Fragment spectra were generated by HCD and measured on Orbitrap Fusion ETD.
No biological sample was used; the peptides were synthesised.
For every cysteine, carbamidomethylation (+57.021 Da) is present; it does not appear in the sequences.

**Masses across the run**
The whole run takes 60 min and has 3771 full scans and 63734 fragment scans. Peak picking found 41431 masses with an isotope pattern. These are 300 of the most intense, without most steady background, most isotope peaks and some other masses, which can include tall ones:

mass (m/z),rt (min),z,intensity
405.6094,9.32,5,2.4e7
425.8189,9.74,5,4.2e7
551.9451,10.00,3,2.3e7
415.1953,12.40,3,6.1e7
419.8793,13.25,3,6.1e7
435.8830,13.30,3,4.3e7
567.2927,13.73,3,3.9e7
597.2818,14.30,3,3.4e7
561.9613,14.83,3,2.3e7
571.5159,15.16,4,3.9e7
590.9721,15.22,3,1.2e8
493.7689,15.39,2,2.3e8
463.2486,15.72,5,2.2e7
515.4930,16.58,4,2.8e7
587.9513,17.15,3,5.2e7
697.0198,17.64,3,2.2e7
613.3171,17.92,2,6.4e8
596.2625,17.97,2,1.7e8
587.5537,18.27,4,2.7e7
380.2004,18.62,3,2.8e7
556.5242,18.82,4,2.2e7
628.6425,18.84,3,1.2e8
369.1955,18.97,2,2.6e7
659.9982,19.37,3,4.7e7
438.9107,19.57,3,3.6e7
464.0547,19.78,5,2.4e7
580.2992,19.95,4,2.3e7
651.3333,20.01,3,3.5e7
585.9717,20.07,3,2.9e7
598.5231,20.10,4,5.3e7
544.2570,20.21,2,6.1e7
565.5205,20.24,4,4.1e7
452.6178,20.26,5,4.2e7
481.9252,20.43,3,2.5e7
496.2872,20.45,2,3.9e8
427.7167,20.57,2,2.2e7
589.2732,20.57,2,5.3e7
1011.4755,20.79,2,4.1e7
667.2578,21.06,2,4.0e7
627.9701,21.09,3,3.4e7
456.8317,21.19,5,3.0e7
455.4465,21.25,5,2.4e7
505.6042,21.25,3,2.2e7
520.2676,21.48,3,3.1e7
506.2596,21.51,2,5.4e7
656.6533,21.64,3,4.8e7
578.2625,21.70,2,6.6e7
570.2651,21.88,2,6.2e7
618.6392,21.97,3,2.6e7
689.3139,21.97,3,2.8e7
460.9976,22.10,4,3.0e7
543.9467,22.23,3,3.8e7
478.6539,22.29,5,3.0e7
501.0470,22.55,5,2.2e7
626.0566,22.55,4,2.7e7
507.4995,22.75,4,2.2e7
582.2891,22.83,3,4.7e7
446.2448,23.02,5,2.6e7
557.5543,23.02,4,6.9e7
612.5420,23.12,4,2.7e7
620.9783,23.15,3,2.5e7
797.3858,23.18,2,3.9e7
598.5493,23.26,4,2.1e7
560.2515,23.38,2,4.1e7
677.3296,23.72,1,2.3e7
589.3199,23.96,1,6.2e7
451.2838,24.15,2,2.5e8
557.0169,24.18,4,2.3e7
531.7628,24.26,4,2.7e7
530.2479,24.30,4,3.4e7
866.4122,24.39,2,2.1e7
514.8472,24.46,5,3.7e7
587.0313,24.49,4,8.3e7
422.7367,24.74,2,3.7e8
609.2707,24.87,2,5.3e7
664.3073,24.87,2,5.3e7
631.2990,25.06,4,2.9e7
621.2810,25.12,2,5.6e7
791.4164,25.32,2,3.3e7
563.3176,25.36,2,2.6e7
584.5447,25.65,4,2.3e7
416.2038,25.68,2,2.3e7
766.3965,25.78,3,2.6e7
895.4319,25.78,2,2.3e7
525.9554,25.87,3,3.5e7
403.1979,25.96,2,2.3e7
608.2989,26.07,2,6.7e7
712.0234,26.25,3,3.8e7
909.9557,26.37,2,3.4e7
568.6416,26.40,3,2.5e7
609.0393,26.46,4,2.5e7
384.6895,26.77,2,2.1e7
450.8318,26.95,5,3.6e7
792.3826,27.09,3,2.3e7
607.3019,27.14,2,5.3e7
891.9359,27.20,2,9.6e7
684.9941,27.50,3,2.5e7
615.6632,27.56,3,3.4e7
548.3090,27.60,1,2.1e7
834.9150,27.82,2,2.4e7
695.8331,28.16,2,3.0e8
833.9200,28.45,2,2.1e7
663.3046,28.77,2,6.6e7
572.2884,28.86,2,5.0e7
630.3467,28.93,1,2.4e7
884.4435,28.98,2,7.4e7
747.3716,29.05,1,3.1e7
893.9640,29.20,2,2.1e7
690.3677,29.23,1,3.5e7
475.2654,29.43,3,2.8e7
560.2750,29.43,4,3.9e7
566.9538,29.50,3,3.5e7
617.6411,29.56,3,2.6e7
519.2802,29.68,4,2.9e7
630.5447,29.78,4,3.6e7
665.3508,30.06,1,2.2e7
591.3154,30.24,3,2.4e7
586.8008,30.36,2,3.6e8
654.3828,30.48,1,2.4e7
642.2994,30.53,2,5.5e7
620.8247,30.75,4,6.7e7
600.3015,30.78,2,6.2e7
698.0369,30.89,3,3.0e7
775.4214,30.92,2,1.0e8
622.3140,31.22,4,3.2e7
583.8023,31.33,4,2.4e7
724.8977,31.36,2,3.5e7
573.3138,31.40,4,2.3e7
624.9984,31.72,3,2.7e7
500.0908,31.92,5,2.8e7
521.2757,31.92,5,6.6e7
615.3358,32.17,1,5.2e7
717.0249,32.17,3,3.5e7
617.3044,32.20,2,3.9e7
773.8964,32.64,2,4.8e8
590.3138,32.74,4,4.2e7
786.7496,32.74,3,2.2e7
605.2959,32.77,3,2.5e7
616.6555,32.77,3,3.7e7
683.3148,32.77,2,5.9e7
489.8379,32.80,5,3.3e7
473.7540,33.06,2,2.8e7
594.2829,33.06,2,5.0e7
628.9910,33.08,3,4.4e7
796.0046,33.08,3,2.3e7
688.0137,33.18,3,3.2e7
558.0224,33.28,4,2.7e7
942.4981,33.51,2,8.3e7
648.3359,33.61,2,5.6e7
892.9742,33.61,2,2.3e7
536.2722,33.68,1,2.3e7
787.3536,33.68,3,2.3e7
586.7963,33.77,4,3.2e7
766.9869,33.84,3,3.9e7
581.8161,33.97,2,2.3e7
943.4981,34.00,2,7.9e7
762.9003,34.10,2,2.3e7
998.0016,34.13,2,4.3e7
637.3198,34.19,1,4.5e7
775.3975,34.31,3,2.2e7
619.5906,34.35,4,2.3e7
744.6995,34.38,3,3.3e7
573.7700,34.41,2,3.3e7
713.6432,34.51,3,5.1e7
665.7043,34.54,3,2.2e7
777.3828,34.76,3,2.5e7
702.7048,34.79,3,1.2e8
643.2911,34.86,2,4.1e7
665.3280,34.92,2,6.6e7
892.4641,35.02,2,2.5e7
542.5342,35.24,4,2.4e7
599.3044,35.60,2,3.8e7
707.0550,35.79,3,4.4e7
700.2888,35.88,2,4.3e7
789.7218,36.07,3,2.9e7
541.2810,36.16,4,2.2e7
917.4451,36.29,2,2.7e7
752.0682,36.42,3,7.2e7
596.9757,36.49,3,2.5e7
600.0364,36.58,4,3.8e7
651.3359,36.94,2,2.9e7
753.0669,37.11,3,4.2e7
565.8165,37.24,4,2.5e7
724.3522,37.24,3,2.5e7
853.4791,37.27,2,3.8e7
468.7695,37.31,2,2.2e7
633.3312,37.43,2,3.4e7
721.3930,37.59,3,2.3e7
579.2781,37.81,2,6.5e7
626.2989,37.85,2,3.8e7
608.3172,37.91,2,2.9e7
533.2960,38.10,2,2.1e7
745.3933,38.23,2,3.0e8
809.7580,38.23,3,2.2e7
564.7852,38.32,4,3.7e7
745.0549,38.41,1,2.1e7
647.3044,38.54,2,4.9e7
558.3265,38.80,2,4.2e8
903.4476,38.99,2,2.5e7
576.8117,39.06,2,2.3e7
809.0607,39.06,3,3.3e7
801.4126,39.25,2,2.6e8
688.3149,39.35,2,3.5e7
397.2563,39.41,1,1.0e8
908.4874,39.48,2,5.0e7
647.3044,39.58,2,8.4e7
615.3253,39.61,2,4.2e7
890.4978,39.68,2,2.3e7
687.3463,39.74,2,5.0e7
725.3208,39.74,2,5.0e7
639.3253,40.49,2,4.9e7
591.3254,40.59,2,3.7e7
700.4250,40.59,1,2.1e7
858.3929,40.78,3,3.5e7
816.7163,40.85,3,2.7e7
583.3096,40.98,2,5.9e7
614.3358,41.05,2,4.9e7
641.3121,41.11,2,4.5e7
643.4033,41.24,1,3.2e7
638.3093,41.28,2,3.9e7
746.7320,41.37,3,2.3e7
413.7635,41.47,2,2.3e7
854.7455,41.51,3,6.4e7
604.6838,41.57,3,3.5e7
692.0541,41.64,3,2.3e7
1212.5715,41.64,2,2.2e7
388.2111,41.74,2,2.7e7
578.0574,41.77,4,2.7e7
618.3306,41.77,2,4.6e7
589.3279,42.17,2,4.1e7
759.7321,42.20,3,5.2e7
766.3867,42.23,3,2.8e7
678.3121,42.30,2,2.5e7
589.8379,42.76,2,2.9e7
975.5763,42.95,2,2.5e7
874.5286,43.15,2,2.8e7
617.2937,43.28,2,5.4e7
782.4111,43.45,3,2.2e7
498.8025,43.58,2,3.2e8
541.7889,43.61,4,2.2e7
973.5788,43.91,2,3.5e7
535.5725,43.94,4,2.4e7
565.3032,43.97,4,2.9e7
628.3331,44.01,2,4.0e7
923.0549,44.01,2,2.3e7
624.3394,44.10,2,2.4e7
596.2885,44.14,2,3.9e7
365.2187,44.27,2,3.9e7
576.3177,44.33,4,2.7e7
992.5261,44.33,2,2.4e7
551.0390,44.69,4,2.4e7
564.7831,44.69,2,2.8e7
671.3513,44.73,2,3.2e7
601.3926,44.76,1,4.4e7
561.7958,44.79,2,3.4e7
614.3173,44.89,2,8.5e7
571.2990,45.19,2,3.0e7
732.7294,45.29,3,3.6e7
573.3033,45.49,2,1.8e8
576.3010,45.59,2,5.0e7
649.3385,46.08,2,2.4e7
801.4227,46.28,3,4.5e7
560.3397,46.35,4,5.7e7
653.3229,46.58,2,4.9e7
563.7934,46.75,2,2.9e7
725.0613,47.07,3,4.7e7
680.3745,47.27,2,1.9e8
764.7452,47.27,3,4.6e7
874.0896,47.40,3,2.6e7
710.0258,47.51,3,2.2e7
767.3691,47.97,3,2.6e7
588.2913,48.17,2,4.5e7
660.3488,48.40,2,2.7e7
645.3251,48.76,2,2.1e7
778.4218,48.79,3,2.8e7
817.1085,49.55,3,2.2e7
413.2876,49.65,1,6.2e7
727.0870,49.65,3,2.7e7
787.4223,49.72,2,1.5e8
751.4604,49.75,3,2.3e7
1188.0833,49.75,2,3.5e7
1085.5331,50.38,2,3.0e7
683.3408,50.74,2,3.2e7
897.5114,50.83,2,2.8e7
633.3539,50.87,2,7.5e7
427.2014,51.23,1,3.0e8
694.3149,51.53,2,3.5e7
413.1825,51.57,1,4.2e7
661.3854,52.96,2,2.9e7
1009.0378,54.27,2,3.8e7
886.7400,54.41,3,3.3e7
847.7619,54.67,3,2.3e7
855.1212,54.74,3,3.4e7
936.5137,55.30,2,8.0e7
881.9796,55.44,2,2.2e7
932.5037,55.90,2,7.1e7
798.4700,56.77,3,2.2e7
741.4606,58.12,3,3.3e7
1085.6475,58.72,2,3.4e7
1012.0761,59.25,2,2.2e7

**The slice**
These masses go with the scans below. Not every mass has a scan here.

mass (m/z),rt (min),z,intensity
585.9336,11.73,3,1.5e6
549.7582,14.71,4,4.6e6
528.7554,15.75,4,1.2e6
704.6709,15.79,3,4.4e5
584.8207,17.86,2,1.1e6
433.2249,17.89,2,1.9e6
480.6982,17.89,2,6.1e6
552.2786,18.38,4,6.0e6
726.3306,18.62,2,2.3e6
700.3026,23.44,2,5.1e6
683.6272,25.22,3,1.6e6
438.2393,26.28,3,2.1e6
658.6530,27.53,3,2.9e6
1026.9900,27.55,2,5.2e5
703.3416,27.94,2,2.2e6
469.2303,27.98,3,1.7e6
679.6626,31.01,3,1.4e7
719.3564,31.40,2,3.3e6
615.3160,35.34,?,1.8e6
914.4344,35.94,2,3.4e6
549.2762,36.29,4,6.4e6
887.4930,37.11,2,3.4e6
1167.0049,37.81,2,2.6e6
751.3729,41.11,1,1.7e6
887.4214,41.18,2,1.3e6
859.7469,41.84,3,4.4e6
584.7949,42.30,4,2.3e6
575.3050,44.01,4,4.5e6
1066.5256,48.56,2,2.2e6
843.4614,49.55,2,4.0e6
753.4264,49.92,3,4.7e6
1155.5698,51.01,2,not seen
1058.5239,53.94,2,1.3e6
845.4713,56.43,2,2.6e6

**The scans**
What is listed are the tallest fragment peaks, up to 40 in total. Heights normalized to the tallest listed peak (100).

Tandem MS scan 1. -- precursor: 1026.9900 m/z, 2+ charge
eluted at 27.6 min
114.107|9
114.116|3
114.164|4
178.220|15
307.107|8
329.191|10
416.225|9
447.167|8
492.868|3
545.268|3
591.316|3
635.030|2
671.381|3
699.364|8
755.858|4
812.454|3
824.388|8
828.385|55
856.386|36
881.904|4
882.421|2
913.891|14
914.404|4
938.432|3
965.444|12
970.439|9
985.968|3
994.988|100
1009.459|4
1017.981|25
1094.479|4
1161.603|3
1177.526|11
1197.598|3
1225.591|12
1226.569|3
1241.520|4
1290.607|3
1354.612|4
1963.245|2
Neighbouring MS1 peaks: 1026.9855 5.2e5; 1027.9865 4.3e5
Sequence: ILDGGSGVIM[Oxidation]EHPGEESPGR [99%]
Interpreted peaks: y3 (329.191) | y4 (416.225) | y5 (545.268) | a8 (671.381) | b8 (699.364) | y14 2+ (755.858) | b9 (812.454) | y17-CH4SO 2+ (824.388) | y8 (828.385) | y17 2+ (856.386) | y18-CH4SO 2+ (881.904) | y18 2+ (913.891) | y18 2+ iso1 (914.404) | y19-CH4SO 2+ (938.432) | y9 (965.444) | y19 2+ (970.439) | prec-CH4SO 2+ (994.988) | prec-H2O 2+ (1017.981) | y10 (1094.479) | b12-CH4SO (1161.603) | y11-CH4SO (1177.526) | a12 (1197.598) | b12 (1225.591) | y11 (1241.520) | y12-CH4SO (1290.607) | y12 (1354.612)

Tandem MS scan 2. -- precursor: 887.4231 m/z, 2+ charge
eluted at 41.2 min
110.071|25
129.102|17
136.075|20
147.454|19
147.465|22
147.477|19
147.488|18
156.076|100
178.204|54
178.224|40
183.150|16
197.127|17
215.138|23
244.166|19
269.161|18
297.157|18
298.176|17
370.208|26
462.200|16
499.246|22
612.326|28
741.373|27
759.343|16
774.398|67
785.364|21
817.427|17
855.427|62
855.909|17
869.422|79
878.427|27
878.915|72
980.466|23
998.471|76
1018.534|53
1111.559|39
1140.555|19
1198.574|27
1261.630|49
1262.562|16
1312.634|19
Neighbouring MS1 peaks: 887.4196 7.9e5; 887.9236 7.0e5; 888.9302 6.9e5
Sequence: VSQM[Oxidation]NSLEQELETIH [99%]
Interpreted peaks: immonium H (110.071) | y1 (156.076) | internal TI-H2O (197.127) | internal TI (215.138) | y2 (269.161) | b3-H2O (297.157) | y3 (370.208) | b4 (462.200) | y4 (499.246) | y5 (612.326) | y6 (741.373) | b7-NH3 (759.343) | y13-H2O 2+ (785.364) | prec-CH4SO 2+ (855.427) | y7 (869.422) | prec-H2O 2+ (878.427) | prec-NH3 2+ (878.915) | y8-H2O (980.466) | y8 (998.471) | y9 (1111.559) | y10 (1198.574) | y11 (1312.634)

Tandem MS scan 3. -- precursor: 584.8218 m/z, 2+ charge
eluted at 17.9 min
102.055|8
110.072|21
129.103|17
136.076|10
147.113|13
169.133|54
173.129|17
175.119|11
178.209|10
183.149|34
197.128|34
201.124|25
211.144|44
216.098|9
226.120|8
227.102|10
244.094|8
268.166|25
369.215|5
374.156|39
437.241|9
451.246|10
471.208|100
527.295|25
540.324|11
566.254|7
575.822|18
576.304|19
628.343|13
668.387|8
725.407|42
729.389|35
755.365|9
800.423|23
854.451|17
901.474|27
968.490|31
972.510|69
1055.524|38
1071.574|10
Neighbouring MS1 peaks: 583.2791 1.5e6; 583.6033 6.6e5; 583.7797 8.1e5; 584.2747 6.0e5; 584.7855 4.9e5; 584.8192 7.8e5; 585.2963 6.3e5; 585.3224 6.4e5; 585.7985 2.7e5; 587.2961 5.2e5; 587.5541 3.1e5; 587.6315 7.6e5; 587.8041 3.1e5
Sequence: PVATATTPSPAR [99%]
Interpreted peaks: a2 (169.133) | y1 (175.119) | b2 (197.128) | b3 (268.166) | b4 (369.215) | y9 2+ (451.246) | y5 (527.295) | prec-H2O 2+ (575.822) | prec-NH3 2+ (576.304) | y6 (628.343) | y7 (729.389) | y8 (800.423) | y9 (901.474) | y10 (972.510) | y11 (1071.574)

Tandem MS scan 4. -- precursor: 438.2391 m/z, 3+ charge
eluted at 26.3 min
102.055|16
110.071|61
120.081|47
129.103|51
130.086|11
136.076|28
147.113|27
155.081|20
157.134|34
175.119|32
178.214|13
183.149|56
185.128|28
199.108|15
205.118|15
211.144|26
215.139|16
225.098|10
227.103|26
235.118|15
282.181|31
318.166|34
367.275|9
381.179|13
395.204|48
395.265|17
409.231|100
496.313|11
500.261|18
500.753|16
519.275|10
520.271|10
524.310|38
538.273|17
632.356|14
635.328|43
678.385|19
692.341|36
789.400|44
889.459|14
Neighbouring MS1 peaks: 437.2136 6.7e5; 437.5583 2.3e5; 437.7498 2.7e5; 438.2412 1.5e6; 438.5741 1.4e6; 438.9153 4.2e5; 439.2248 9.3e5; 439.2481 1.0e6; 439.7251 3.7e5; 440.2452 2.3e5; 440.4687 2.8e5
Sequence: PIALEPGPEPHR [99%]
Interpreted peaks: immonium E (102.055) | immonium H (110.071) | internal PG (155.081) | internal IA-CO (157.134) | y1 (175.119) | a2 (183.149) | internal IA (185.128) | internal EP-CO (199.108) | y3 2+ (205.118) | b2 (211.144) | internal EP (227.103) | internal PH (235.118) | b3 (282.181) | y5 2+ (318.166) | a4 (367.275) | internal EPGP (381.179) | y7 2+ (395.204) | b4 (395.265) | y3 (409.231) | a5 (496.313) | b5 (524.310) | y4 (538.273) | y5 (635.328) | b7 (678.385) | y6 (692.341) | y7 (789.400)

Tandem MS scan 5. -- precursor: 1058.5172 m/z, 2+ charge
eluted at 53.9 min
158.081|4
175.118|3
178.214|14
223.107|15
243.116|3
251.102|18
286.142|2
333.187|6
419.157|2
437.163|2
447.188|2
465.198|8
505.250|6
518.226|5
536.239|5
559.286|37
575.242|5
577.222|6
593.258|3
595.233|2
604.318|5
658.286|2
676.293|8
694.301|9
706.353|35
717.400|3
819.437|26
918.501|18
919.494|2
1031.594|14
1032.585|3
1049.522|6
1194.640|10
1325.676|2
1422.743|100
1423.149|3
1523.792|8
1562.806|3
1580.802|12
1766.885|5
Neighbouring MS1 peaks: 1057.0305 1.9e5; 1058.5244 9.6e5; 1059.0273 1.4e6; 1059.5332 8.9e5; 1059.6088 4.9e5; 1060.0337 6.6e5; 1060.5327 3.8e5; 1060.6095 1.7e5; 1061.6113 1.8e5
Sequence: SYVDAGTPMYLVIFPEGTR [90%]
Interpreted peaks: y1 (175.118) | a2 (223.107) | b2 (251.102) | internal VDA (286.142) | y3 (333.187) | b4-H2O (447.188) | b4 (465.198) | internal PMYL (505.250) | b5-H2O (518.226) | b5 (536.239) | y5 (559.286) | b6-H2O (575.242) | b6 (593.258) | internal PMYLV (604.318) | b7-H2O (676.293) | b7 (694.301) | y6 (706.353) | internal PMYLVI (717.400) | y7 (819.437) | y8 (918.501) | y8 iso1 (919.494) | y9 (1031.594) | y9 iso1 (1032.585) | prec-H2O 2+ (1049.522) | y10 (1194.640) | y11 (1325.676) | y12 (1422.743) | y13 (1523.792) | y14-H2O (1562.806) | y14 (1580.802) | y16 (1766.885)

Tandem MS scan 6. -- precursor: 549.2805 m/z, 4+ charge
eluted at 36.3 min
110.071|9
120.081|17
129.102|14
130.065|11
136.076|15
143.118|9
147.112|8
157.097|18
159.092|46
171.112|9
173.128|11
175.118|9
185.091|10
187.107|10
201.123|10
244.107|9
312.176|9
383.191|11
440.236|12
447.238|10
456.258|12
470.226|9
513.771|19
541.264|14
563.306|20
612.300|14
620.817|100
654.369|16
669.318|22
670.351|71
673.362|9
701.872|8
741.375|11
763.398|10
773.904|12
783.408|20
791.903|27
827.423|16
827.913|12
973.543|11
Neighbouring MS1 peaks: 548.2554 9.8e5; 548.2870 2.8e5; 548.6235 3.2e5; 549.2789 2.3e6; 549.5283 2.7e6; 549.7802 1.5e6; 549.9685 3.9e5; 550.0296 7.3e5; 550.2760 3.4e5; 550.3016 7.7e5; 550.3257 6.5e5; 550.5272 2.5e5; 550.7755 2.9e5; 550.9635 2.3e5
Sequence: SPVADAAGWVDVDKETLQHR [99%]
Interpreted peaks: immonium H (110.071) | internal VA-CO (143.118) | a2 (157.097) | immonium W (159.092) | internal VA (171.112) | y1 (175.118) | b2 (185.091) | internal GW (244.107) | y2 (312.176) | internal PVAD (383.191) | y3 (440.236) | y11 3+ (447.238) | y7 2+ (456.258) | b5 (470.226) | y8 2+ (513.771) | b6 (541.264) | y9 2+ (563.306) | b7 (612.300) | y10 2+ (620.817) | y5 (654.369) | b8 (669.318) | y11 2+ (670.351) | y12 2+ (763.398) | y6 (783.408) | y13 2+ (791.903) | y14 2+ (827.423) | y14 2+ iso1 (827.913)

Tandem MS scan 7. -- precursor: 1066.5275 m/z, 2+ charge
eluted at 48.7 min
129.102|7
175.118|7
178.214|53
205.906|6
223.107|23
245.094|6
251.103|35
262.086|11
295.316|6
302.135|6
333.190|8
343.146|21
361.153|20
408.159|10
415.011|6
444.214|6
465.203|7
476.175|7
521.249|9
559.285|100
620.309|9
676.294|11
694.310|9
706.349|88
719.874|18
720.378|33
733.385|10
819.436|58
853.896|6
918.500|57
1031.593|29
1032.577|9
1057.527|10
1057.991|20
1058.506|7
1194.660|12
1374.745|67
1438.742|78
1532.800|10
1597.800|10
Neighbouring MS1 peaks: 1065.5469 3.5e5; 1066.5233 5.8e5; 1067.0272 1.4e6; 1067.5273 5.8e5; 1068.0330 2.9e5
Relative to scan 5, this peptide measures about 16.02 Da heavier. Shared peaks include scan 5's y1, y3, y5, y6, y7, y8, y9 and y10. Moved by the same mass: that scan's y12 to 1438.742.
Sequence: SYVDAGTPM[Oxidation]YLVIFPEGTR [99%]
Interpreted peaks: y1 (175.118) | a2 (223.107) | internal PM[Oxidation] (245.094) | b2 (251.103) | y3 (333.190) | internal PM[Oxidation]Y (408.159) | y4-H2O (444.214) | b4 (465.203) | internal PM[Oxidation]YL (521.249) | y5 (559.285) | internal PM[Oxidation]YLV (620.309) | b7-H2O (676.294) | b7 (694.310) | y6 (706.349) | y12 2+ (719.874) | y7 (819.436) | y8 (918.500) | y9 (1031.593) | prec-H2O 2+ (1057.527) | prec-NH3 2+ (1057.991) | prec-NH3 2+ iso1 (1058.506) | y10 (1194.660) | y12-CH4SO (1374.745) | y12 (1438.742) | y14-CH4SO (1532.800)

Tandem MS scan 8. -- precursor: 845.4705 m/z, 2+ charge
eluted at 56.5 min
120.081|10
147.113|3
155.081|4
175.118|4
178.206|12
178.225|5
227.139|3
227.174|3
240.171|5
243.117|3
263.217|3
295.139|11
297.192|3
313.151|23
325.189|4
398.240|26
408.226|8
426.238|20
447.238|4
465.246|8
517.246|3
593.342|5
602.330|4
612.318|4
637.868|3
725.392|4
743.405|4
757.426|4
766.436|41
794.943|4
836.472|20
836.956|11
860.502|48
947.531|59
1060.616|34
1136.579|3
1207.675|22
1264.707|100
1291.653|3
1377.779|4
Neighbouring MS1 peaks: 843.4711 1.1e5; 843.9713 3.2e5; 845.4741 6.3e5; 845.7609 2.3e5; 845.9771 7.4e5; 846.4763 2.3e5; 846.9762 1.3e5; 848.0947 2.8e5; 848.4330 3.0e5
Sequence: TGPGIGFLSPAVGTLFR [99%]
Interpreted peaks: immonium F (120.081) | internal GP (155.081) | y1 (175.118) | b4-H2O (295.139) | b4 (313.151) | internal GPGI (325.189) | a5 (398.240) | b5-H2O (408.226) | b5 (426.238) | b6-H2O (465.246) | y5 (593.342) | b7-H2O (612.318) | b8-H2O (725.392) | b8 (743.405) | y15-H2O 2+ (757.426) | y15 2+ (766.436) | y16 2+ (794.943) | prec-H2O 2+ (836.472) | prec-NH3 2+ (836.956) | y8 (860.502) | y9 (947.531) | y10 (1060.616) | y11 (1207.675) | y12 (1264.707) | y13 (1377.779)

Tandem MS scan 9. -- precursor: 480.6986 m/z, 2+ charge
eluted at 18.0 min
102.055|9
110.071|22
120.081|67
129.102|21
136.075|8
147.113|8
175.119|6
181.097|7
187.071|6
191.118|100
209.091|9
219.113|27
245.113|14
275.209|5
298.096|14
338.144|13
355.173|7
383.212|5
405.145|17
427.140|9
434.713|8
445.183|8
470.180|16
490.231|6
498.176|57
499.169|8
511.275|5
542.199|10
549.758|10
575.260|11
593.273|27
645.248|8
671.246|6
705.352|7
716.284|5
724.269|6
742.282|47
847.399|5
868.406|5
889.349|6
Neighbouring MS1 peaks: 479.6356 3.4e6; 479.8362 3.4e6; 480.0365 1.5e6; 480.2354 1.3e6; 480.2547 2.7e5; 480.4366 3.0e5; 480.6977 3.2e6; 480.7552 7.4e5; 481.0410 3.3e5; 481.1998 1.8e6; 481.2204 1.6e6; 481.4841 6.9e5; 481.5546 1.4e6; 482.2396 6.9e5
Sequence: AFAEHCPE [99%]
Interpreted peaks: immonium E (102.055) | immonium H (110.071) | immonium F (120.081) | a2 (191.118) | b2 (219.113) | y2 (245.113) | internal HC (298.096) | internal AEH (338.144) | y3 (405.145) | internal EHC (427.140) | y7 2+ (445.183) | internal AEHC (498.176) | y4 (542.199) | y5 (671.246) | b6 (716.284) | y6-H2O (724.269) | y6 (742.282) | y7 (889.349)

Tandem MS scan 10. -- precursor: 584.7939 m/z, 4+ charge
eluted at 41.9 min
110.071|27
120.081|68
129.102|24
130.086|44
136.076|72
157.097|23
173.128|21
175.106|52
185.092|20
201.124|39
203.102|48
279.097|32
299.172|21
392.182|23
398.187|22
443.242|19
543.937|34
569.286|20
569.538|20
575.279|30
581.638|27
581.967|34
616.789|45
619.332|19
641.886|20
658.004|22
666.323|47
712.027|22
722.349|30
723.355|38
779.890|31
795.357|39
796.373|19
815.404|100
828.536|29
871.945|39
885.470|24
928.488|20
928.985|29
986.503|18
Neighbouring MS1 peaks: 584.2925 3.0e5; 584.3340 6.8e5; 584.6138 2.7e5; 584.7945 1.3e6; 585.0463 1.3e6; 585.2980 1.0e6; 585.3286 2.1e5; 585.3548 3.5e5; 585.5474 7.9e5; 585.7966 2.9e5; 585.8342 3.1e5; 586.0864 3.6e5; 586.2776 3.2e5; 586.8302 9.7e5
Sequence: TTYDLIANIVHDGKPSEGSYR [90%]
Interpreted peaks: immonium H (110.071) | immonium Y (136.076) | a2 (175.106) | b2-H2O (185.092) | b2 (203.102) | internal YD (279.097) | internal IAN (299.172) | internal YDL (392.182) | y7 2+ (398.187) | y15 3+ (543.937) | y16 3+ (581.638) | y16 3+ iso1 (581.967) | y11 2+ (616.789) | y17 3+ (619.332) | y12 2+ (666.323) | y19 3+ (712.027) | y14 2+ (779.890) | y7 (795.357) | y7 iso1 (796.373) | y15 2+ (815.404) | y16 2+ (871.945) | y17 2+ (928.488) | y17 2+ iso1 (928.985)

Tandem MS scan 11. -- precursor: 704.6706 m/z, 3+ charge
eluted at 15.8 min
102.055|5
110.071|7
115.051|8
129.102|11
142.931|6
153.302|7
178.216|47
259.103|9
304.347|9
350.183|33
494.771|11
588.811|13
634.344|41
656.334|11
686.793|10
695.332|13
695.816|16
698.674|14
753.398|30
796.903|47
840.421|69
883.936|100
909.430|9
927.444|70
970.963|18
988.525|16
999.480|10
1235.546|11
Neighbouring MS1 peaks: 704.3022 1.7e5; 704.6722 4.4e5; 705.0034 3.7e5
Sequence: GGGSSSSSSELSTPEKPPHQR [99%]
Interpreted peaks: immonium E (102.055) | immonium H (110.071) | b2 (115.051) | b4 (259.103) | y8 2+ (494.771) | y10 2+ (588.811) | y5 (634.344) | prec-H2O 3+ (698.674) | y13 2+ (753.398) | y14 2+ (796.903) | y15 2+ (840.421) | y16 2+ (883.936) | y17 2+ (927.444) | y18 2+ (970.963) | y8 (988.525) | y19 2+ (999.480)

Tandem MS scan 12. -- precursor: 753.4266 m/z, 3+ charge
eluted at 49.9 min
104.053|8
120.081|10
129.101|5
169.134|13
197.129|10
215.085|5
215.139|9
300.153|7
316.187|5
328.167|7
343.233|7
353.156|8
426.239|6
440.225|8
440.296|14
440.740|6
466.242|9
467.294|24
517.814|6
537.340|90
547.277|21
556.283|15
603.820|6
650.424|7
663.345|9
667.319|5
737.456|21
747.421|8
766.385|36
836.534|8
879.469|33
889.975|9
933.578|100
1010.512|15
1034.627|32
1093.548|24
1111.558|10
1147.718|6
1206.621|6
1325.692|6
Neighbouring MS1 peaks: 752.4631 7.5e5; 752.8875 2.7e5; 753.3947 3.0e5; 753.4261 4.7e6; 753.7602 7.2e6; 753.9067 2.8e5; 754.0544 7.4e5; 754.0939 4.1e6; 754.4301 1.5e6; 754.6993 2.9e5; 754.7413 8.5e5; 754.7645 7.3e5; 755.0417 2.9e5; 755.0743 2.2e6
Sequence: SQHLSNVLMTLTPVSLPPPVK [99%]
Interpreted peaks: immonium M (104.053) | y1-H2O (129.101) | internal PV-CO (169.134) | internal PV (197.129) | internal TL (215.139) | internal TLT (316.187) | y3 (343.233) | b3 (353.156) | b4 (466.242) | y9 2+ (467.294) | y10 2+ (517.814) | y5 (537.340) | b10-H2O 2+ (547.277) | b10 2+ (556.283) | b11-H2O 2+ (603.820) | y6 (650.424) | b12 2+ (663.345) | b6 (667.319) | y7 (737.456) | prec-H2O 3+ (747.421) | b7 (766.385) | y8 (836.534) | b8 (879.469) | y9 (933.578) | b9 (1010.512) | y10 (1034.627) | b10-H2O (1093.548) | b10 (1111.558) | y11 (1147.718) | b11-H2O (1206.621) | b12 (1325.692)

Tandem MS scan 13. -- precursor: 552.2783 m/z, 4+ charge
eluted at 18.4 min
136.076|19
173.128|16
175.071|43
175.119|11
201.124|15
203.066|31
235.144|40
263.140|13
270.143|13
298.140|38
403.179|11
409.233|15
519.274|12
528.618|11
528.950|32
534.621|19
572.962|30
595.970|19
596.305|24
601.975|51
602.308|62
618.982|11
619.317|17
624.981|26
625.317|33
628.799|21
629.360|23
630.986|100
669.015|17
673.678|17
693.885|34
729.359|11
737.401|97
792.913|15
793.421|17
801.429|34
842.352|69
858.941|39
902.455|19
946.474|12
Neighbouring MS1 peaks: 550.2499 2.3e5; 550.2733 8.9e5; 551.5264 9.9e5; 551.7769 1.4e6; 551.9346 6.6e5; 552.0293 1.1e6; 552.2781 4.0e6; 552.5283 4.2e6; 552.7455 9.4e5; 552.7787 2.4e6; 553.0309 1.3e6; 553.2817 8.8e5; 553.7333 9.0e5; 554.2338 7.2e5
Sequence: DSLSSDQSESVRPSPPKPHR [99%]
Interpreted peaks: internal SL-CO (173.128) | a2 (175.071) | y1 (175.119) | internal SL (201.124) | b2 (203.066) | b3-H2O (298.140) | b4 (403.179) | y3 (409.233) | y14 3+ (534.621) | y15 3+ (572.962) | y16 3+ (601.975) | y16 3+ iso1 (602.308) | y11 2+ (629.360) | y17 3+ (630.986) | y12 2+ (693.885) | y13 2+ (737.401) | y14-NH3 2+ (792.913) | y14-NH3 2+ iso1 (793.421) | y14 2+ (801.429) | y15 2+ (858.941) | y16 2+ (902.455)

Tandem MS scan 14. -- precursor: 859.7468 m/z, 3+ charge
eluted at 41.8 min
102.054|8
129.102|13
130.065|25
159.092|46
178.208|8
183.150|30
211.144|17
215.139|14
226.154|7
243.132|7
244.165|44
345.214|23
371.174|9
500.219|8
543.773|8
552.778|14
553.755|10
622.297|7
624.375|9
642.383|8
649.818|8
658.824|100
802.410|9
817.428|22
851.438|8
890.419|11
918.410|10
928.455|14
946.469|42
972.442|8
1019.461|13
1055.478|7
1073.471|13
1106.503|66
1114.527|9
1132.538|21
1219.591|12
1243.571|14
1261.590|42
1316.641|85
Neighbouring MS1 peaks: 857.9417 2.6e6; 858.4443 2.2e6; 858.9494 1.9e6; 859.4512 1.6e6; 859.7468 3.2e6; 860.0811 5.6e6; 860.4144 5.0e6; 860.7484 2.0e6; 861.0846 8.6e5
Sequence: ELTKGLCSGWEPICETEELTPK [99%]
Interpreted peaks: a1 (102.054) | y1-H2O (129.102) | immonium W (159.092) | internal PI-CO (183.150) | internal PI (211.144) | a2 (215.139) | y2-H2O (226.154) | b2 (243.132) | y2 (244.165) | y3 (345.214) | internal PIC (371.174) | internal EPIC (500.219) | y9 2+ (553.755) | b11-H2O 2+ (622.297) | b6-H2O (624.375) | b6 (642.383) | y11-H2O 2+ (649.818) | y11 2+ (658.824) | b7 (802.410) | y7 (817.428) | b9-H2O (928.455) | b9 (946.469) | y9 (1106.503) | b10-H2O (1114.527) | b10 (1132.538) | y10 (1219.591) | b11-H2O (1243.571) | b11 (1261.590) | y11 (1316.641)

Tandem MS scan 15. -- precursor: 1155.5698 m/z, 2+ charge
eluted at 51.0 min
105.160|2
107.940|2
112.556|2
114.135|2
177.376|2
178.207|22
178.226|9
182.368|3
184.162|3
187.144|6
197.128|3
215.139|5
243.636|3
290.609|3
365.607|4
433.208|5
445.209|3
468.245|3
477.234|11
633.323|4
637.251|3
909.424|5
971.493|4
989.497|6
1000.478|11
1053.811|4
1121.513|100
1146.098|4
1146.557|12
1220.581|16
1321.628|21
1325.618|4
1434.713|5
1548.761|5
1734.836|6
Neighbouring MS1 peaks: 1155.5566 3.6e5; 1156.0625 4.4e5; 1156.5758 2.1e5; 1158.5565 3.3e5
Sequence: TIFDVGENLTVPDEFTVEER [90%]
Interpreted peaks: a2 (187.144) | b2-H2O (197.128) | b2 (215.139) | y3 (433.208) | b4 (477.234) | b6 (633.323) | y7 (909.424) | b9-H2O (971.493) | b9 (989.497) | y9 (1121.513) | prec-H2O 2+ (1146.557) | y10 (1220.581) | y11 (1321.628) | y12 (1434.713) | y13 (1548.761) | y15 (1734.836)

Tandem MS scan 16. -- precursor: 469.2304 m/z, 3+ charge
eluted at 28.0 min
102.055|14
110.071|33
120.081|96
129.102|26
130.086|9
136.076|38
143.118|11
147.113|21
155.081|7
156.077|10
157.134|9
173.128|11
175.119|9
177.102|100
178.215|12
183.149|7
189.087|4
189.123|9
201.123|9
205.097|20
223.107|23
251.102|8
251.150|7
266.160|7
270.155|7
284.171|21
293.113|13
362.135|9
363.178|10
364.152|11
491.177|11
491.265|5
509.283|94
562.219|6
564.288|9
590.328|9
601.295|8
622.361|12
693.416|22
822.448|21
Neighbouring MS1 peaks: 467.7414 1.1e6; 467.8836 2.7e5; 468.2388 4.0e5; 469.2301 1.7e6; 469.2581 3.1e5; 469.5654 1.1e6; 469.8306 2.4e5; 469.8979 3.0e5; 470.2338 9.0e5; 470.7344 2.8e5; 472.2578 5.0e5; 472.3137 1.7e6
Sequence: GFESYEALPQHK [99%]
Interpreted peaks: immonium E (102.055) | immonium H (110.071) | immonium F (120.081) | y1-H2O (129.102) | y1-NH3 (130.086) | immonium Y (136.076) | y1 (147.113) | a2 (177.102) | b2 (205.097) | internal SY-CO (223.107) | internal SY (251.102) | y2-H2O (266.160) | y2 (284.171) | internal YE (293.113) | internal PQH (363.178) | internal FES (364.152) | y4-H2O (491.265) | y4 (509.283) | y10 2+ (601.295) | y5 (622.361) | y7 (822.448)

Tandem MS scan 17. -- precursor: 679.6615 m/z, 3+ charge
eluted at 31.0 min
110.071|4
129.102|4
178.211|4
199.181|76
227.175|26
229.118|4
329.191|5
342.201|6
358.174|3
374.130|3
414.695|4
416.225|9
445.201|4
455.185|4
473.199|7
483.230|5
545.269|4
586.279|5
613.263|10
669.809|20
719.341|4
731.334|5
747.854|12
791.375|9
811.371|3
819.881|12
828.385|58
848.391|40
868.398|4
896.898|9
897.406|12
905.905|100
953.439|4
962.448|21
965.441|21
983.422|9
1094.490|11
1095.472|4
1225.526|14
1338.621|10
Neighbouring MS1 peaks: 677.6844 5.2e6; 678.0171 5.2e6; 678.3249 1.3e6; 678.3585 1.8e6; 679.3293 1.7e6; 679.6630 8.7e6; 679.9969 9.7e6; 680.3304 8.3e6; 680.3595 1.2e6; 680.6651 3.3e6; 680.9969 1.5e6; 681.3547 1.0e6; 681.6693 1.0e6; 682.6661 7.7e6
Relative to scan 1, the neutral mass is about 16.00 Da lighter. Shared peaks include that scan's y3, y4, y5, y8, y9 and y10. Shifted by that mass, divided by the ion's charge: that scan's y11 to 1225.526, y12 to 1338.621, y14 2+ to 747.854, y17 2+ to 848.391, y18 2+ to 905.905.
Sequence: ILDGGSGVIMEHPGEESPGR [99%]
Interpreted peaks: immonium H (110.071) | a2 (199.181) | b2 (227.175) | internal LD (229.118) | y3 (329.191) | b3 (342.201) | y8 2+ (414.695) | y4 (416.225) | y9 2+ (483.230) | y5 (545.269) | y11 2+ (613.263) | y12 2+ (669.809) | y13 2+ (719.341) | y7 (731.334) | y14 2+ (747.854) | y15 2+ (791.375) | b16 2+ (811.371) | y16 2+ (819.881) | y8 (828.385) | y17 2+ (848.391) | y18-H2O 2+ (896.898) | y18-NH3 2+ (897.406) | y18 2+ (905.905) | y19-H2O 2+ (953.439) | y19 2+ (962.448) | y9 (965.441) | y10 (1094.490) | y11 (1225.526) | y12 (1338.621)

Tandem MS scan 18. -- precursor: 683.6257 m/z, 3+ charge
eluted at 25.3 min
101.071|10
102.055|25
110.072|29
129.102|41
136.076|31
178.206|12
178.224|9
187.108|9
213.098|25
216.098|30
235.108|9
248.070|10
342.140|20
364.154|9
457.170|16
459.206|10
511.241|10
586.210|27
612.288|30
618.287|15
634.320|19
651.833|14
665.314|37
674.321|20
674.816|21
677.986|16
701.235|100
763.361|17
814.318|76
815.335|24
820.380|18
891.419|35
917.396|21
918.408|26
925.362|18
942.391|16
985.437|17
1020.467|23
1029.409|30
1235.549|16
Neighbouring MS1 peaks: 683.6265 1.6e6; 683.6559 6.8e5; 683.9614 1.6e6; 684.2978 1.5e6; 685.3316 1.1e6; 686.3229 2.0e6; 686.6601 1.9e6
Sequence: YKQDVEGAESQLDEDEHG [98%]
Interpreted peaks: immonium Q (101.071) | immonium E (102.055) | immonium H (110.072) | immonium Y (136.076) | y2 (213.098) | internal SQ (216.098) | y3 (342.140) | y4 (457.170) | y5 (586.210) | b11 2+ (618.287) | b5 (634.320) | b12 2+ (674.816) | y6 (701.235) | b6 (763.361) | y7 (814.318) | y15 2+ (815.335) | b7 (820.380) | b8 (891.419) | y8-NH3 (925.362) | y8 (942.391) | b9 (1020.467) | y9 (1029.409) | b11 (1235.549)

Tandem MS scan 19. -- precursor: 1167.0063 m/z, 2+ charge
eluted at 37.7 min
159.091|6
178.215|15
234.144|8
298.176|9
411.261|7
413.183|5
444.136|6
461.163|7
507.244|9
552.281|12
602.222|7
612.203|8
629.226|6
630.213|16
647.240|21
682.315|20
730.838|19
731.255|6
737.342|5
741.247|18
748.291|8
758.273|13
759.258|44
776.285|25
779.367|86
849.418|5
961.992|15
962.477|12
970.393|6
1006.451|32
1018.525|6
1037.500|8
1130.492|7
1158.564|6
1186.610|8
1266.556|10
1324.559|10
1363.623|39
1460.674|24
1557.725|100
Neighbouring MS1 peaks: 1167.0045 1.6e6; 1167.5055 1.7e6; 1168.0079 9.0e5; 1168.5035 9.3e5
Sequence: unknown

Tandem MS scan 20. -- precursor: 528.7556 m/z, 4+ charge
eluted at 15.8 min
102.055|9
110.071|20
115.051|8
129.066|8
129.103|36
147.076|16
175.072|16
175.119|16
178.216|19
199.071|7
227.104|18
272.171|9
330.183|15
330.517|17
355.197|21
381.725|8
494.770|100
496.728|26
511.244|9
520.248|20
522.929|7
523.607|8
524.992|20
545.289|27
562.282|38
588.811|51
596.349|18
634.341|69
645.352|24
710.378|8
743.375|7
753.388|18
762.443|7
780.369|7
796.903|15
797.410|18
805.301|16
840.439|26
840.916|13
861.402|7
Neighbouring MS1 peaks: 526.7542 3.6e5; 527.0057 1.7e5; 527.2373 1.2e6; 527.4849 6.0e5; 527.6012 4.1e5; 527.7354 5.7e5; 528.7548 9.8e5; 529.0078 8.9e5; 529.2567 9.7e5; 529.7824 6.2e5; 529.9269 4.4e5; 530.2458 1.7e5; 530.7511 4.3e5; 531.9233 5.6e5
The same neutral mass as scan 11, at another charge and at about the same time. Recurring here: that scan's b2, y5, y8 2+, y10 2+, y13 2+ and y14 2+.
Sequence: GGGSSSSSSELSTPEKPPHQR [99%]
Interpreted peaks: immonium E (102.055) | immonium H (110.071) | b2 (115.051) | internal SS-CO (147.076) | internal SS (175.072) | y1 (175.119) | internal PE (227.104) | y8 3+ (330.183) | y8 3+ iso1 (330.517) | internal PEK (355.197) | y6 2+ (381.725) | y8 2+ (494.770) | y9 2+ (545.289) | y10 2+ (588.811) | y5 (634.341) | y11 2+ (645.352) | y13 2+ (753.388) | y6 (762.443) | y14 2+ (796.903) | y14 2+ iso1 (797.410) | b10-H2O (805.301)

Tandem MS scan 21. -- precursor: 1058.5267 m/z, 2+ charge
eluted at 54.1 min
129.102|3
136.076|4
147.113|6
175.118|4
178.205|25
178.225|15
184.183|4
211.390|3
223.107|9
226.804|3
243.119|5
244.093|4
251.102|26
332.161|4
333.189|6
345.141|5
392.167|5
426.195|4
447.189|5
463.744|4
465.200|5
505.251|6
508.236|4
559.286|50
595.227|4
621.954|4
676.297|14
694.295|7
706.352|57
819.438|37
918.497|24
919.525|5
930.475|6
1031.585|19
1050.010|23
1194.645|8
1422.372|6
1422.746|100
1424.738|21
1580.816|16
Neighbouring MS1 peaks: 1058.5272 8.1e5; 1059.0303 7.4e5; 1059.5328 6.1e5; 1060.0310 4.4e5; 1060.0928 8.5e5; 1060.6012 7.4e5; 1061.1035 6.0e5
Same precursor as scan 5 and at about the same time. Shared peaks include that scan's y5, y6, y7, y8, y9, y10, y12 and y14.
Sequence: SYVDAGTPMYLVIFPEGTR [99%]
Interpreted peaks: immonium Y (136.076) | y1 (175.118) | a2 (223.107) | internal DAG (244.093) | b2 (251.102) | b3-H2O (332.161) | y3 (333.189) | internal DAGT (345.141) | internal PMY (392.167) | b4-H2O (447.189) | b4 (465.200) | internal PMYL (505.251) | y5 (559.286) | b7-H2O (676.297) | b7 (694.295) | y6 (706.352) | y7 (819.438) | y8 (918.497) | y9 (1031.585) | prec-NH3 2+ (1050.010) | y10 (1194.645) | y12 (1422.746) | y14 (1580.816)

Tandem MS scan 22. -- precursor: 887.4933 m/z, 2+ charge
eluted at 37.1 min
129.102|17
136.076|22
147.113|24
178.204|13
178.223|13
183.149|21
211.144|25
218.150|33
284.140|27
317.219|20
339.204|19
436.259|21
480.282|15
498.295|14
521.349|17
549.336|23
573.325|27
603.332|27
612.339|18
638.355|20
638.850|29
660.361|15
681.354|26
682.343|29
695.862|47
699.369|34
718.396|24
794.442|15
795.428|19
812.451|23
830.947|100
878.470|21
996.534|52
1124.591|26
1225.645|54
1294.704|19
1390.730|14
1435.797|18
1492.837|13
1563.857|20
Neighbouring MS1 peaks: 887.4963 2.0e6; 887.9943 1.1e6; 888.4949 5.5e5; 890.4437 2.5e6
Sequence: IPAGPITQGTTVSAYVAK [99%]
Interpreted peaks: y1-H2O (129.102) | immonium Y (136.076) | y1 (147.113) | a2 (183.149) | b2 (211.144) | y2 (218.150) | y3 (317.219) | b4 (339.204) | b5 (436.259) | y4 (480.282) | a6 (521.349) | b6 (549.336) | y6 (638.355) | y14 2+ (718.396) | y17 2+ (830.947) | prec-H2O 2+ (878.470) | y10 (996.534) | y11 (1124.591) | y12 (1225.645) | b14 (1294.704) | y14 (1435.797) | y15 (1492.837) | y16 (1563.857)

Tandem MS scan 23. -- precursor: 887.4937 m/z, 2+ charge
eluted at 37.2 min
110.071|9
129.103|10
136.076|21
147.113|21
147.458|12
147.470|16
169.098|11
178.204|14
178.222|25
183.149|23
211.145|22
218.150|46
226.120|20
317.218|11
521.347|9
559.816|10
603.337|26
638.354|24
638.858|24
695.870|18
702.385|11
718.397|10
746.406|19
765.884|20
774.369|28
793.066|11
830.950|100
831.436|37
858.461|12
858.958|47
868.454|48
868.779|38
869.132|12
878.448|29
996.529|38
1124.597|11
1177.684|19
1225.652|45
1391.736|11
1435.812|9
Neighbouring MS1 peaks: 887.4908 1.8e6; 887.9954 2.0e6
The same precursor as scan 22 and at about the same time. Recurring here: that scan's y2, y3, y6, y10, y11, y12, y14 2+ and y17 2+.
Sequence: IPAGPITQGTTVSAYVAK [99%]
Interpreted peaks: y1-H2O (129.103) | immonium Y (136.076) | y1 (147.113) | internal PA (169.098) | a2 (183.149) | b2 (211.145) | y2 (218.150) | internal PAG (226.120) | y3 (317.218) | y6 (638.354) | y14 2+ (718.397) | y17 2+ (830.950) | y10 (996.529) | y11 (1124.597) | y12 (1225.652)

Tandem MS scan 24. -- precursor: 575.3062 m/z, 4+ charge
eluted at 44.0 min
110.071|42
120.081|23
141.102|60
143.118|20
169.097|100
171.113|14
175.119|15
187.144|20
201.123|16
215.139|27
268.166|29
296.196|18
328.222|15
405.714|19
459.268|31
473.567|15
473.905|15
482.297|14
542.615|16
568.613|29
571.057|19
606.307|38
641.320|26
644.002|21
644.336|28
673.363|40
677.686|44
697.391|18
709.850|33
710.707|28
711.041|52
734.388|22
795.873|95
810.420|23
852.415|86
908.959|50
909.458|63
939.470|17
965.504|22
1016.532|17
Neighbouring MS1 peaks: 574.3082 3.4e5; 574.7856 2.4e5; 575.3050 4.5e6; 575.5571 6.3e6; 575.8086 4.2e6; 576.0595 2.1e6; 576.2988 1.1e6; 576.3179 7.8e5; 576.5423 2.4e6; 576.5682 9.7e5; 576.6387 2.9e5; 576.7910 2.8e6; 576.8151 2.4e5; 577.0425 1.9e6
Sequence: PAVTLLLGDHGWVEHVDNGIR [99%]
Interpreted peaks: immonium H (110.071) | a2 (141.102) | internal AV-CO (143.118) | b2 (169.097) | internal AV (171.113) | y1 (175.119) | internal TL-CO (187.144) | internal VT (201.123) | internal TL (215.139) | b3 (268.166) | internal TLL (328.222) | y7 2+ (405.714) | y4 (459.268) | y12 3+ (473.567) | y12 3+ iso1 (473.905) | b5 (482.297) | b15 3+ (542.615) | y15 3+ (568.613) | y16 3+ (606.307) | y11 2+ (641.320) | y17 3+ (644.002) | y17 3+ iso1 (644.336) | y6 (673.363) | y18 3+ (677.686) | y12 2+ (709.850) | y19 3+ (710.707) | y19 3+ iso1 (711.041) | y20 3+ (734.388) | y14 2+ (795.873) | y7 (810.420) | y15 2+ (852.415) | y16 2+ (908.959) | y16 2+ iso1 (909.458) | y8 (939.470) | y17 2+ (965.504)

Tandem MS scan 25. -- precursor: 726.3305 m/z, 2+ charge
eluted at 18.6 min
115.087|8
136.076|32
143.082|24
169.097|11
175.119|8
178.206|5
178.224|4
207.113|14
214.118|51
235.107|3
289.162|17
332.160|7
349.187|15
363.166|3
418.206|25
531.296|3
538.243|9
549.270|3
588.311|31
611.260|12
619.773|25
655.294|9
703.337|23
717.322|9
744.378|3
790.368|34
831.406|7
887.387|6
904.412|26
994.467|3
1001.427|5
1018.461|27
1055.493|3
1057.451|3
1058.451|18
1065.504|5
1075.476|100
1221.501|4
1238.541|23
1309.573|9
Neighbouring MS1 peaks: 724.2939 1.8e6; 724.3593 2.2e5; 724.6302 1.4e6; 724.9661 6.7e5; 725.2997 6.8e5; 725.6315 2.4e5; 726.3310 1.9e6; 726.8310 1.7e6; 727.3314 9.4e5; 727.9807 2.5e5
Sequence: AAAYGNNSDGIENR [99%]
Interpreted peaks: a2 (115.087) | immonium Y (136.076) | b2 (143.082) | y1 (175.119) | internal AY-CO (207.113) | b3 (214.118) | internal AY (235.107) | y2 (289.162) | internal AAYG (363.166) | y3 (418.206) | y10 2+ (538.243) | y5 (588.311) | y11-NH3 2+ (611.260) | y11 2+ (619.773) | y12 2+ (655.294) | y6 (703.337) | prec-H2O 2+ (717.322) | y7 (790.368) | y8-NH3 (887.387) | y8 (904.412) | y9-NH3 (1001.427) | y9 (1018.461) | y10-NH3 (1058.451) | y10 (1075.476) | y11 (1238.541) | y12 (1309.573)

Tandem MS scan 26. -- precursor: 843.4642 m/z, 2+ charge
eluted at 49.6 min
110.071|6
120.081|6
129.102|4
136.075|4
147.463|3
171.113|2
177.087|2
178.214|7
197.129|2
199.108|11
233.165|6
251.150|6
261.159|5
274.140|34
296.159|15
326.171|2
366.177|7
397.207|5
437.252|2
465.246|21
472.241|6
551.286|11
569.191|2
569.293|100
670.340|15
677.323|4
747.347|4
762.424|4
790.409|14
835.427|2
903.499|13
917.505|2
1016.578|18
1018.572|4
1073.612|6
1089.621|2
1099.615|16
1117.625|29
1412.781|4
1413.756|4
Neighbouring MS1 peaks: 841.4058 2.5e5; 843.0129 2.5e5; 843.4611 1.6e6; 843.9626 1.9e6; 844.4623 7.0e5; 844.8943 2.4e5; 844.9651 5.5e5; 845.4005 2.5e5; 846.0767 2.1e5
Sequence: HLDVPDIIITPPTPTG [99%]
Interpreted peaks: immonium H (110.071) | internal TP-CO (171.113) | y2 (177.087) | internal VP (197.129) | internal TP (199.108) | b2 (251.150) | y3 (274.140) | internal TPP (296.159) | internal PDI (326.171) | b3 (366.177) | internal TPPT (397.207) | a4 (437.252) | b4 (465.246) | y5 (472.241) | y6-H2O (551.286) | y6 (569.293) | y7 (670.340) | b6 (677.323) | a7 (762.424) | b7 (790.409) | b8 (903.499) | b9 (1016.578) | a10 (1089.621) | b10-H2O (1099.615) | b10 (1117.625) | b13 (1412.781)

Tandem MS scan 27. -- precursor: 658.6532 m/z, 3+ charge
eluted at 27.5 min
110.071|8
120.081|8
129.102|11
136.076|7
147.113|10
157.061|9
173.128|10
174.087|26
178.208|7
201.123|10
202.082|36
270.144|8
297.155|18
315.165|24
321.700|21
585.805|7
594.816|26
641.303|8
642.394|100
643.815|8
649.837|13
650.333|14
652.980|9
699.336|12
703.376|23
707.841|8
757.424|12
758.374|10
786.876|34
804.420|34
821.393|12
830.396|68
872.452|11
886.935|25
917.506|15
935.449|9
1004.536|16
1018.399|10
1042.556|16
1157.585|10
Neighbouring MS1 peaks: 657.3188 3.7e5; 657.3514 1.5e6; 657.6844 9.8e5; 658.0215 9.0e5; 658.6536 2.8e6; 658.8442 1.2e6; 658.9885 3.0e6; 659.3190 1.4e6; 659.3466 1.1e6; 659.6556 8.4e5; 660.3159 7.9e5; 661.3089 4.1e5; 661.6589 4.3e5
Sequence: NSLSGTQEDGLDDPRLEK [99%]
Interpreted peaks: y1-H2O (129.102) | y1 (147.113) | internal SL-CO (173.128) | a2 (174.087) | internal SL (201.123) | b2 (202.082) | b3-H2O (297.155) | b3 (315.165) | y5 2+ (321.700) | y5 (642.394) | y11 2+ (643.815) | prec-NH3 3+ (652.980) | y12-NH3 2+ (699.336) | y12 2+ (707.841) | y6 (757.424) | y13 2+ (758.374) | y14 2+ (786.876) | y15-H2O 2+ (821.393) | y15 2+ (830.396) | y7 (872.452) | y16 2+ (886.935) | y9 (1042.556) | y10 (1157.585)

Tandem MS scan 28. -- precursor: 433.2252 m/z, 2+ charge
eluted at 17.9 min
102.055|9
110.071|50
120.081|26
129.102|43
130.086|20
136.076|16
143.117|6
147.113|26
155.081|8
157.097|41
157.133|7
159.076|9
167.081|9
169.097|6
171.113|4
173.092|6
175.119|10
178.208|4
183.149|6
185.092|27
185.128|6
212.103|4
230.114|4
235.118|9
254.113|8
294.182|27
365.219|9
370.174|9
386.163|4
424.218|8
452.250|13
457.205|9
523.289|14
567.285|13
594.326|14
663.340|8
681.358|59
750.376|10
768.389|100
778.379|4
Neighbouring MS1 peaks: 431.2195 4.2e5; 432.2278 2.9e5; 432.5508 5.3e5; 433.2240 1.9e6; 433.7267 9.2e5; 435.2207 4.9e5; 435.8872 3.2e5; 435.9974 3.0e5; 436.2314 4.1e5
Sequence: PSSAASAFK [99%]
Interpreted peaks: immonium F (120.081) | y1-H2O (129.102) | y1-NH3 (130.086) | y1 (147.113) | a2 (157.097) | internal SA (159.076) | b2-H2O (167.081) | b2 (185.092) | internal SAA-H2O (212.103) | internal SAA (230.114) | b3-H2O (254.113) | y2 (294.182) | y3 (365.219) | prec-H2O 2+ (424.218) | y4 (452.250) | y5 (523.289) | y6 (594.326) | y7 (681.358) | y8-H2O (750.376) | y8 (768.389)

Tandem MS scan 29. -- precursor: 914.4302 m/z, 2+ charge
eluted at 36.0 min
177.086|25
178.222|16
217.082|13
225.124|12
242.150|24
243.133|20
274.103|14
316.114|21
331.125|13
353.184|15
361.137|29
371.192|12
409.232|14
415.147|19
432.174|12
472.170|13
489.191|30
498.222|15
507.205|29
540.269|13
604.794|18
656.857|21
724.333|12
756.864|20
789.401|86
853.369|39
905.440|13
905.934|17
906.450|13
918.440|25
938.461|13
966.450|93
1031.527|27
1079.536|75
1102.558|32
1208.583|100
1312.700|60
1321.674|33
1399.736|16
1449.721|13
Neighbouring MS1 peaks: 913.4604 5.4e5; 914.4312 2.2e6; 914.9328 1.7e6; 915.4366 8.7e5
Sequence: TIHQEDELIEIQSDTG [90%]
Interpreted peaks: y2 (177.086) | internal DT (217.082) | internal EL-H2O (225.124) | internal IQ (242.150) | internal EL (243.133) | y3-H2O (274.103) | internal QSD (331.125) | internal EIQ-H2O (353.184) | y4-H2O (361.137) | internal EIQ (371.192) | internal QSDT (432.174) | y5-H2O (489.191) | y5 (507.205) | b9 2+ (540.269) | b10 2+ (604.794) | b6 (724.333) | b7 (853.369) | prec-H2O 2+ (905.440) | prec-NH3 2+ (905.934) | prec-NH3 2+ iso1 (906.450) | a8 (938.461) | b8 (966.450) | b9 (1079.536) | b10 (1208.583) | b11 (1321.674) | b12 (1449.721)

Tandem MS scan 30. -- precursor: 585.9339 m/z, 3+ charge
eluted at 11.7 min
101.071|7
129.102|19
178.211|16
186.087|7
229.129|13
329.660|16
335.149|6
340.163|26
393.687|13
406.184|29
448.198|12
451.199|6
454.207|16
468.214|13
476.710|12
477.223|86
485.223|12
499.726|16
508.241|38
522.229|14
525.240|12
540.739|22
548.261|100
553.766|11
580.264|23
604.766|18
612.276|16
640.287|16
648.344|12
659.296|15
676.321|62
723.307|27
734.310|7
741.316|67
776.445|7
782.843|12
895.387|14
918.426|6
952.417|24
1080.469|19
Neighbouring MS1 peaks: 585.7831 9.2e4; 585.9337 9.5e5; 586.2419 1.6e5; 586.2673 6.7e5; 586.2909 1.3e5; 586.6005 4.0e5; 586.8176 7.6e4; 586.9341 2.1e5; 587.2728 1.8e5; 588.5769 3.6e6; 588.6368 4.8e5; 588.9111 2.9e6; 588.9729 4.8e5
Sequence: GSTAHASEPGGQQAAACR [99%]
Interpreted peaks: immonium Q (101.071) | internal GQ (186.087) | y2 (335.149) | internal PGGQ (340.163) | y3 (406.184) | b10 2+ (448.198) | y9-NH3 2+ (451.199) | b5 (454.207) | internal PGGQQ (468.214) | b11 2+ (476.710) | y4 (477.223) | y10-NH3 2+ (499.726) | y10 2+ (508.241) | b6 (525.240) | b12 2+ (540.739) | y5 (548.261) | prec-NH3 3+ (580.264) | b13 2+ (604.766) | b7 (612.276) | b14 2+ (640.287) | y6-NH3 (659.296) | y6 (676.321) | b8-H2O (723.307) | b8 (741.316) | b10 (895.387) | y9 (918.426) | b11 (952.417) | b12 (1080.469)

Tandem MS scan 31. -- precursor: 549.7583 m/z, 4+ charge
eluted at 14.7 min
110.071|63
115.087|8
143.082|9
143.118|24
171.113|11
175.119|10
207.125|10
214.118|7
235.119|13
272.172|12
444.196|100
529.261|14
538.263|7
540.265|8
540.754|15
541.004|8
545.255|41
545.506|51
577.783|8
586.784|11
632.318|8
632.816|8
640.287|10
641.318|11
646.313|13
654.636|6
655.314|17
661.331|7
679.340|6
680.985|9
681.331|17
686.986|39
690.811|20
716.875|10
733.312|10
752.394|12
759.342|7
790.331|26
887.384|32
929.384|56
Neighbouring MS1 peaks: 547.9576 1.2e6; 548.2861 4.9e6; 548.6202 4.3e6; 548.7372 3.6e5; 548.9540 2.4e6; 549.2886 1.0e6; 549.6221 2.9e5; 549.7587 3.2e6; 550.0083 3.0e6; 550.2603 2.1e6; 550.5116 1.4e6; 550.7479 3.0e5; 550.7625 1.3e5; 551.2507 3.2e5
Sequence: HPETLTHTASPHPGGAEEGDR [99%]
Interpreted peaks: immonium H (110.071) | y1 (175.119) | a2 (207.125) | b2 (235.119) | y9 2+ (444.196) | b10-H2O 2+ (529.261) | b10 2+ (538.263) | prec-H2O 4+ (545.255) | prec-NH3 4+ (545.506) | b11-H2O 2+ (577.783) | b11 2+ (586.784) | y13 2+ (640.287) | b12-H2O 2+ (646.313) | y19 3+ (654.636) | b12 2+ (655.314) | b6-H2O (661.331) | b6 (679.340) | y20 3+ (686.986) | y14 2+ (690.811) | y7 (733.312) | y15 2+ (759.342) | y8 (790.331) | y9 (887.384)

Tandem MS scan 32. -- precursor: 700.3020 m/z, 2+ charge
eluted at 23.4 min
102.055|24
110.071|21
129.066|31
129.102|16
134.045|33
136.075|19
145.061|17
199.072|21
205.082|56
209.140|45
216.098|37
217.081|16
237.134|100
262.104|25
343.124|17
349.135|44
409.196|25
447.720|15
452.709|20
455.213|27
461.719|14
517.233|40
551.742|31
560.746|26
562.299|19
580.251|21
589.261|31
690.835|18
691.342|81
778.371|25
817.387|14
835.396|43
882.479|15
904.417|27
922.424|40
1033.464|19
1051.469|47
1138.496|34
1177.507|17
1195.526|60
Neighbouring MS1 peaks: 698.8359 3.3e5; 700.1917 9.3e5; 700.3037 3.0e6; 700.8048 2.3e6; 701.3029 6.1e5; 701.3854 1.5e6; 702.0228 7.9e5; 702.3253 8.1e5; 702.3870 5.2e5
Sequence: HVPDLESGSESGAD [99%]
Interpreted peaks: immonium E (102.055) | immonium H (110.071) | internal GA (129.066) | y1 (134.045) | internal SG (145.061) | internal ES-H2O (199.072) | y2 (205.082) | a2 (209.140) | internal SGA (216.098) | internal ES (217.081) | b2 (237.134) | y3 (262.104) | y4 (349.135) | b8-H2O 2+ (409.196) | b9-H2O 2+ (452.709) | internal PDLE (455.213) | b9 2+ (461.719) | b10-H2O 2+ (517.233) | b11-H2O 2+ (560.746) | b5 (562.299) | b12-H2O 2+ (589.261) | b6 (691.342) | b7 (778.371) | b8-H2O (817.387) | b8 (835.396) | b9-H2O (904.417) | b9 (922.424) | b10-H2O (1033.464) | b10 (1051.469) | b11 (1138.496) | b12-H2O (1177.507) | b12 (1195.526)

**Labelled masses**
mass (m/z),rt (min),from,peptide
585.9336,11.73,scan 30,GSTAHASEPGGQQAAACR
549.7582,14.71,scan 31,HPETLTHTASPHPGGAEEGDR
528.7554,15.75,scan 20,GGGSSSSSSELSTPEKPPHQR
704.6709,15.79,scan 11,GGGSSSSSSELSTPEKPPHQR
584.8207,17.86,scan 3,PVATATTPSPAR
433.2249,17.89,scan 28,PSSAASAFK
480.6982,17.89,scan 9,AFAEHCPE
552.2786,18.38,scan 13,DSLSSDQSESVRPSPPKPHR
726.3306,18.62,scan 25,AAAYGNNSDGIENR
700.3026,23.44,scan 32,HVPDLESGSESGAD
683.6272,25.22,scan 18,YKQDVEGAESQLDEDEHG
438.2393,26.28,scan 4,PIALEPGPEPHR
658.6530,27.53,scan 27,NSLSGTQEDGLDDPRLEK
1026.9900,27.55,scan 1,ILDGGSGVIM[Oxidation]EHPGEESPGR
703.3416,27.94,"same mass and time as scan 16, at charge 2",GFESYEALPQHK
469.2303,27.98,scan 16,GFESYEALPQHK
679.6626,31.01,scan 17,ILDGGSGVIMEHPGEESPGR
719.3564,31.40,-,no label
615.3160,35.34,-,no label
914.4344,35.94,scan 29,TIHQEDELIEIQSDTG
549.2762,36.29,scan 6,SPVADAAGWVDVDKETLQHR
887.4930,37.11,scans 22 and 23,IPAGPITQGTTVSAYVAK
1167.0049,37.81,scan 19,no label
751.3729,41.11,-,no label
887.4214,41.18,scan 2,VSQM[Oxidation]NSLEQELETIH
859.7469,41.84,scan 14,ELTKGLCSGWEPICETEELTPK
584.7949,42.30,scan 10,TTYDLIANIVHDGKPSEGSYR
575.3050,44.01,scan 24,PAVTLLLGDHGWVEHVDNGIR
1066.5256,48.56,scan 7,SYVDAGTPM[Oxidation]YLVIFPEGTR
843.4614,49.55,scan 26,HLDVPDIIITPPTPTG
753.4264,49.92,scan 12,SQHLSNVLMTLTPVSLPPPVK
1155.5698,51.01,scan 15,TIFDVGENLTVPDEFTVEER
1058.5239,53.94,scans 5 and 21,SYVDAGTPMYLVIFPEGTR
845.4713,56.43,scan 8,TGPGIGFLSPAVGTLFR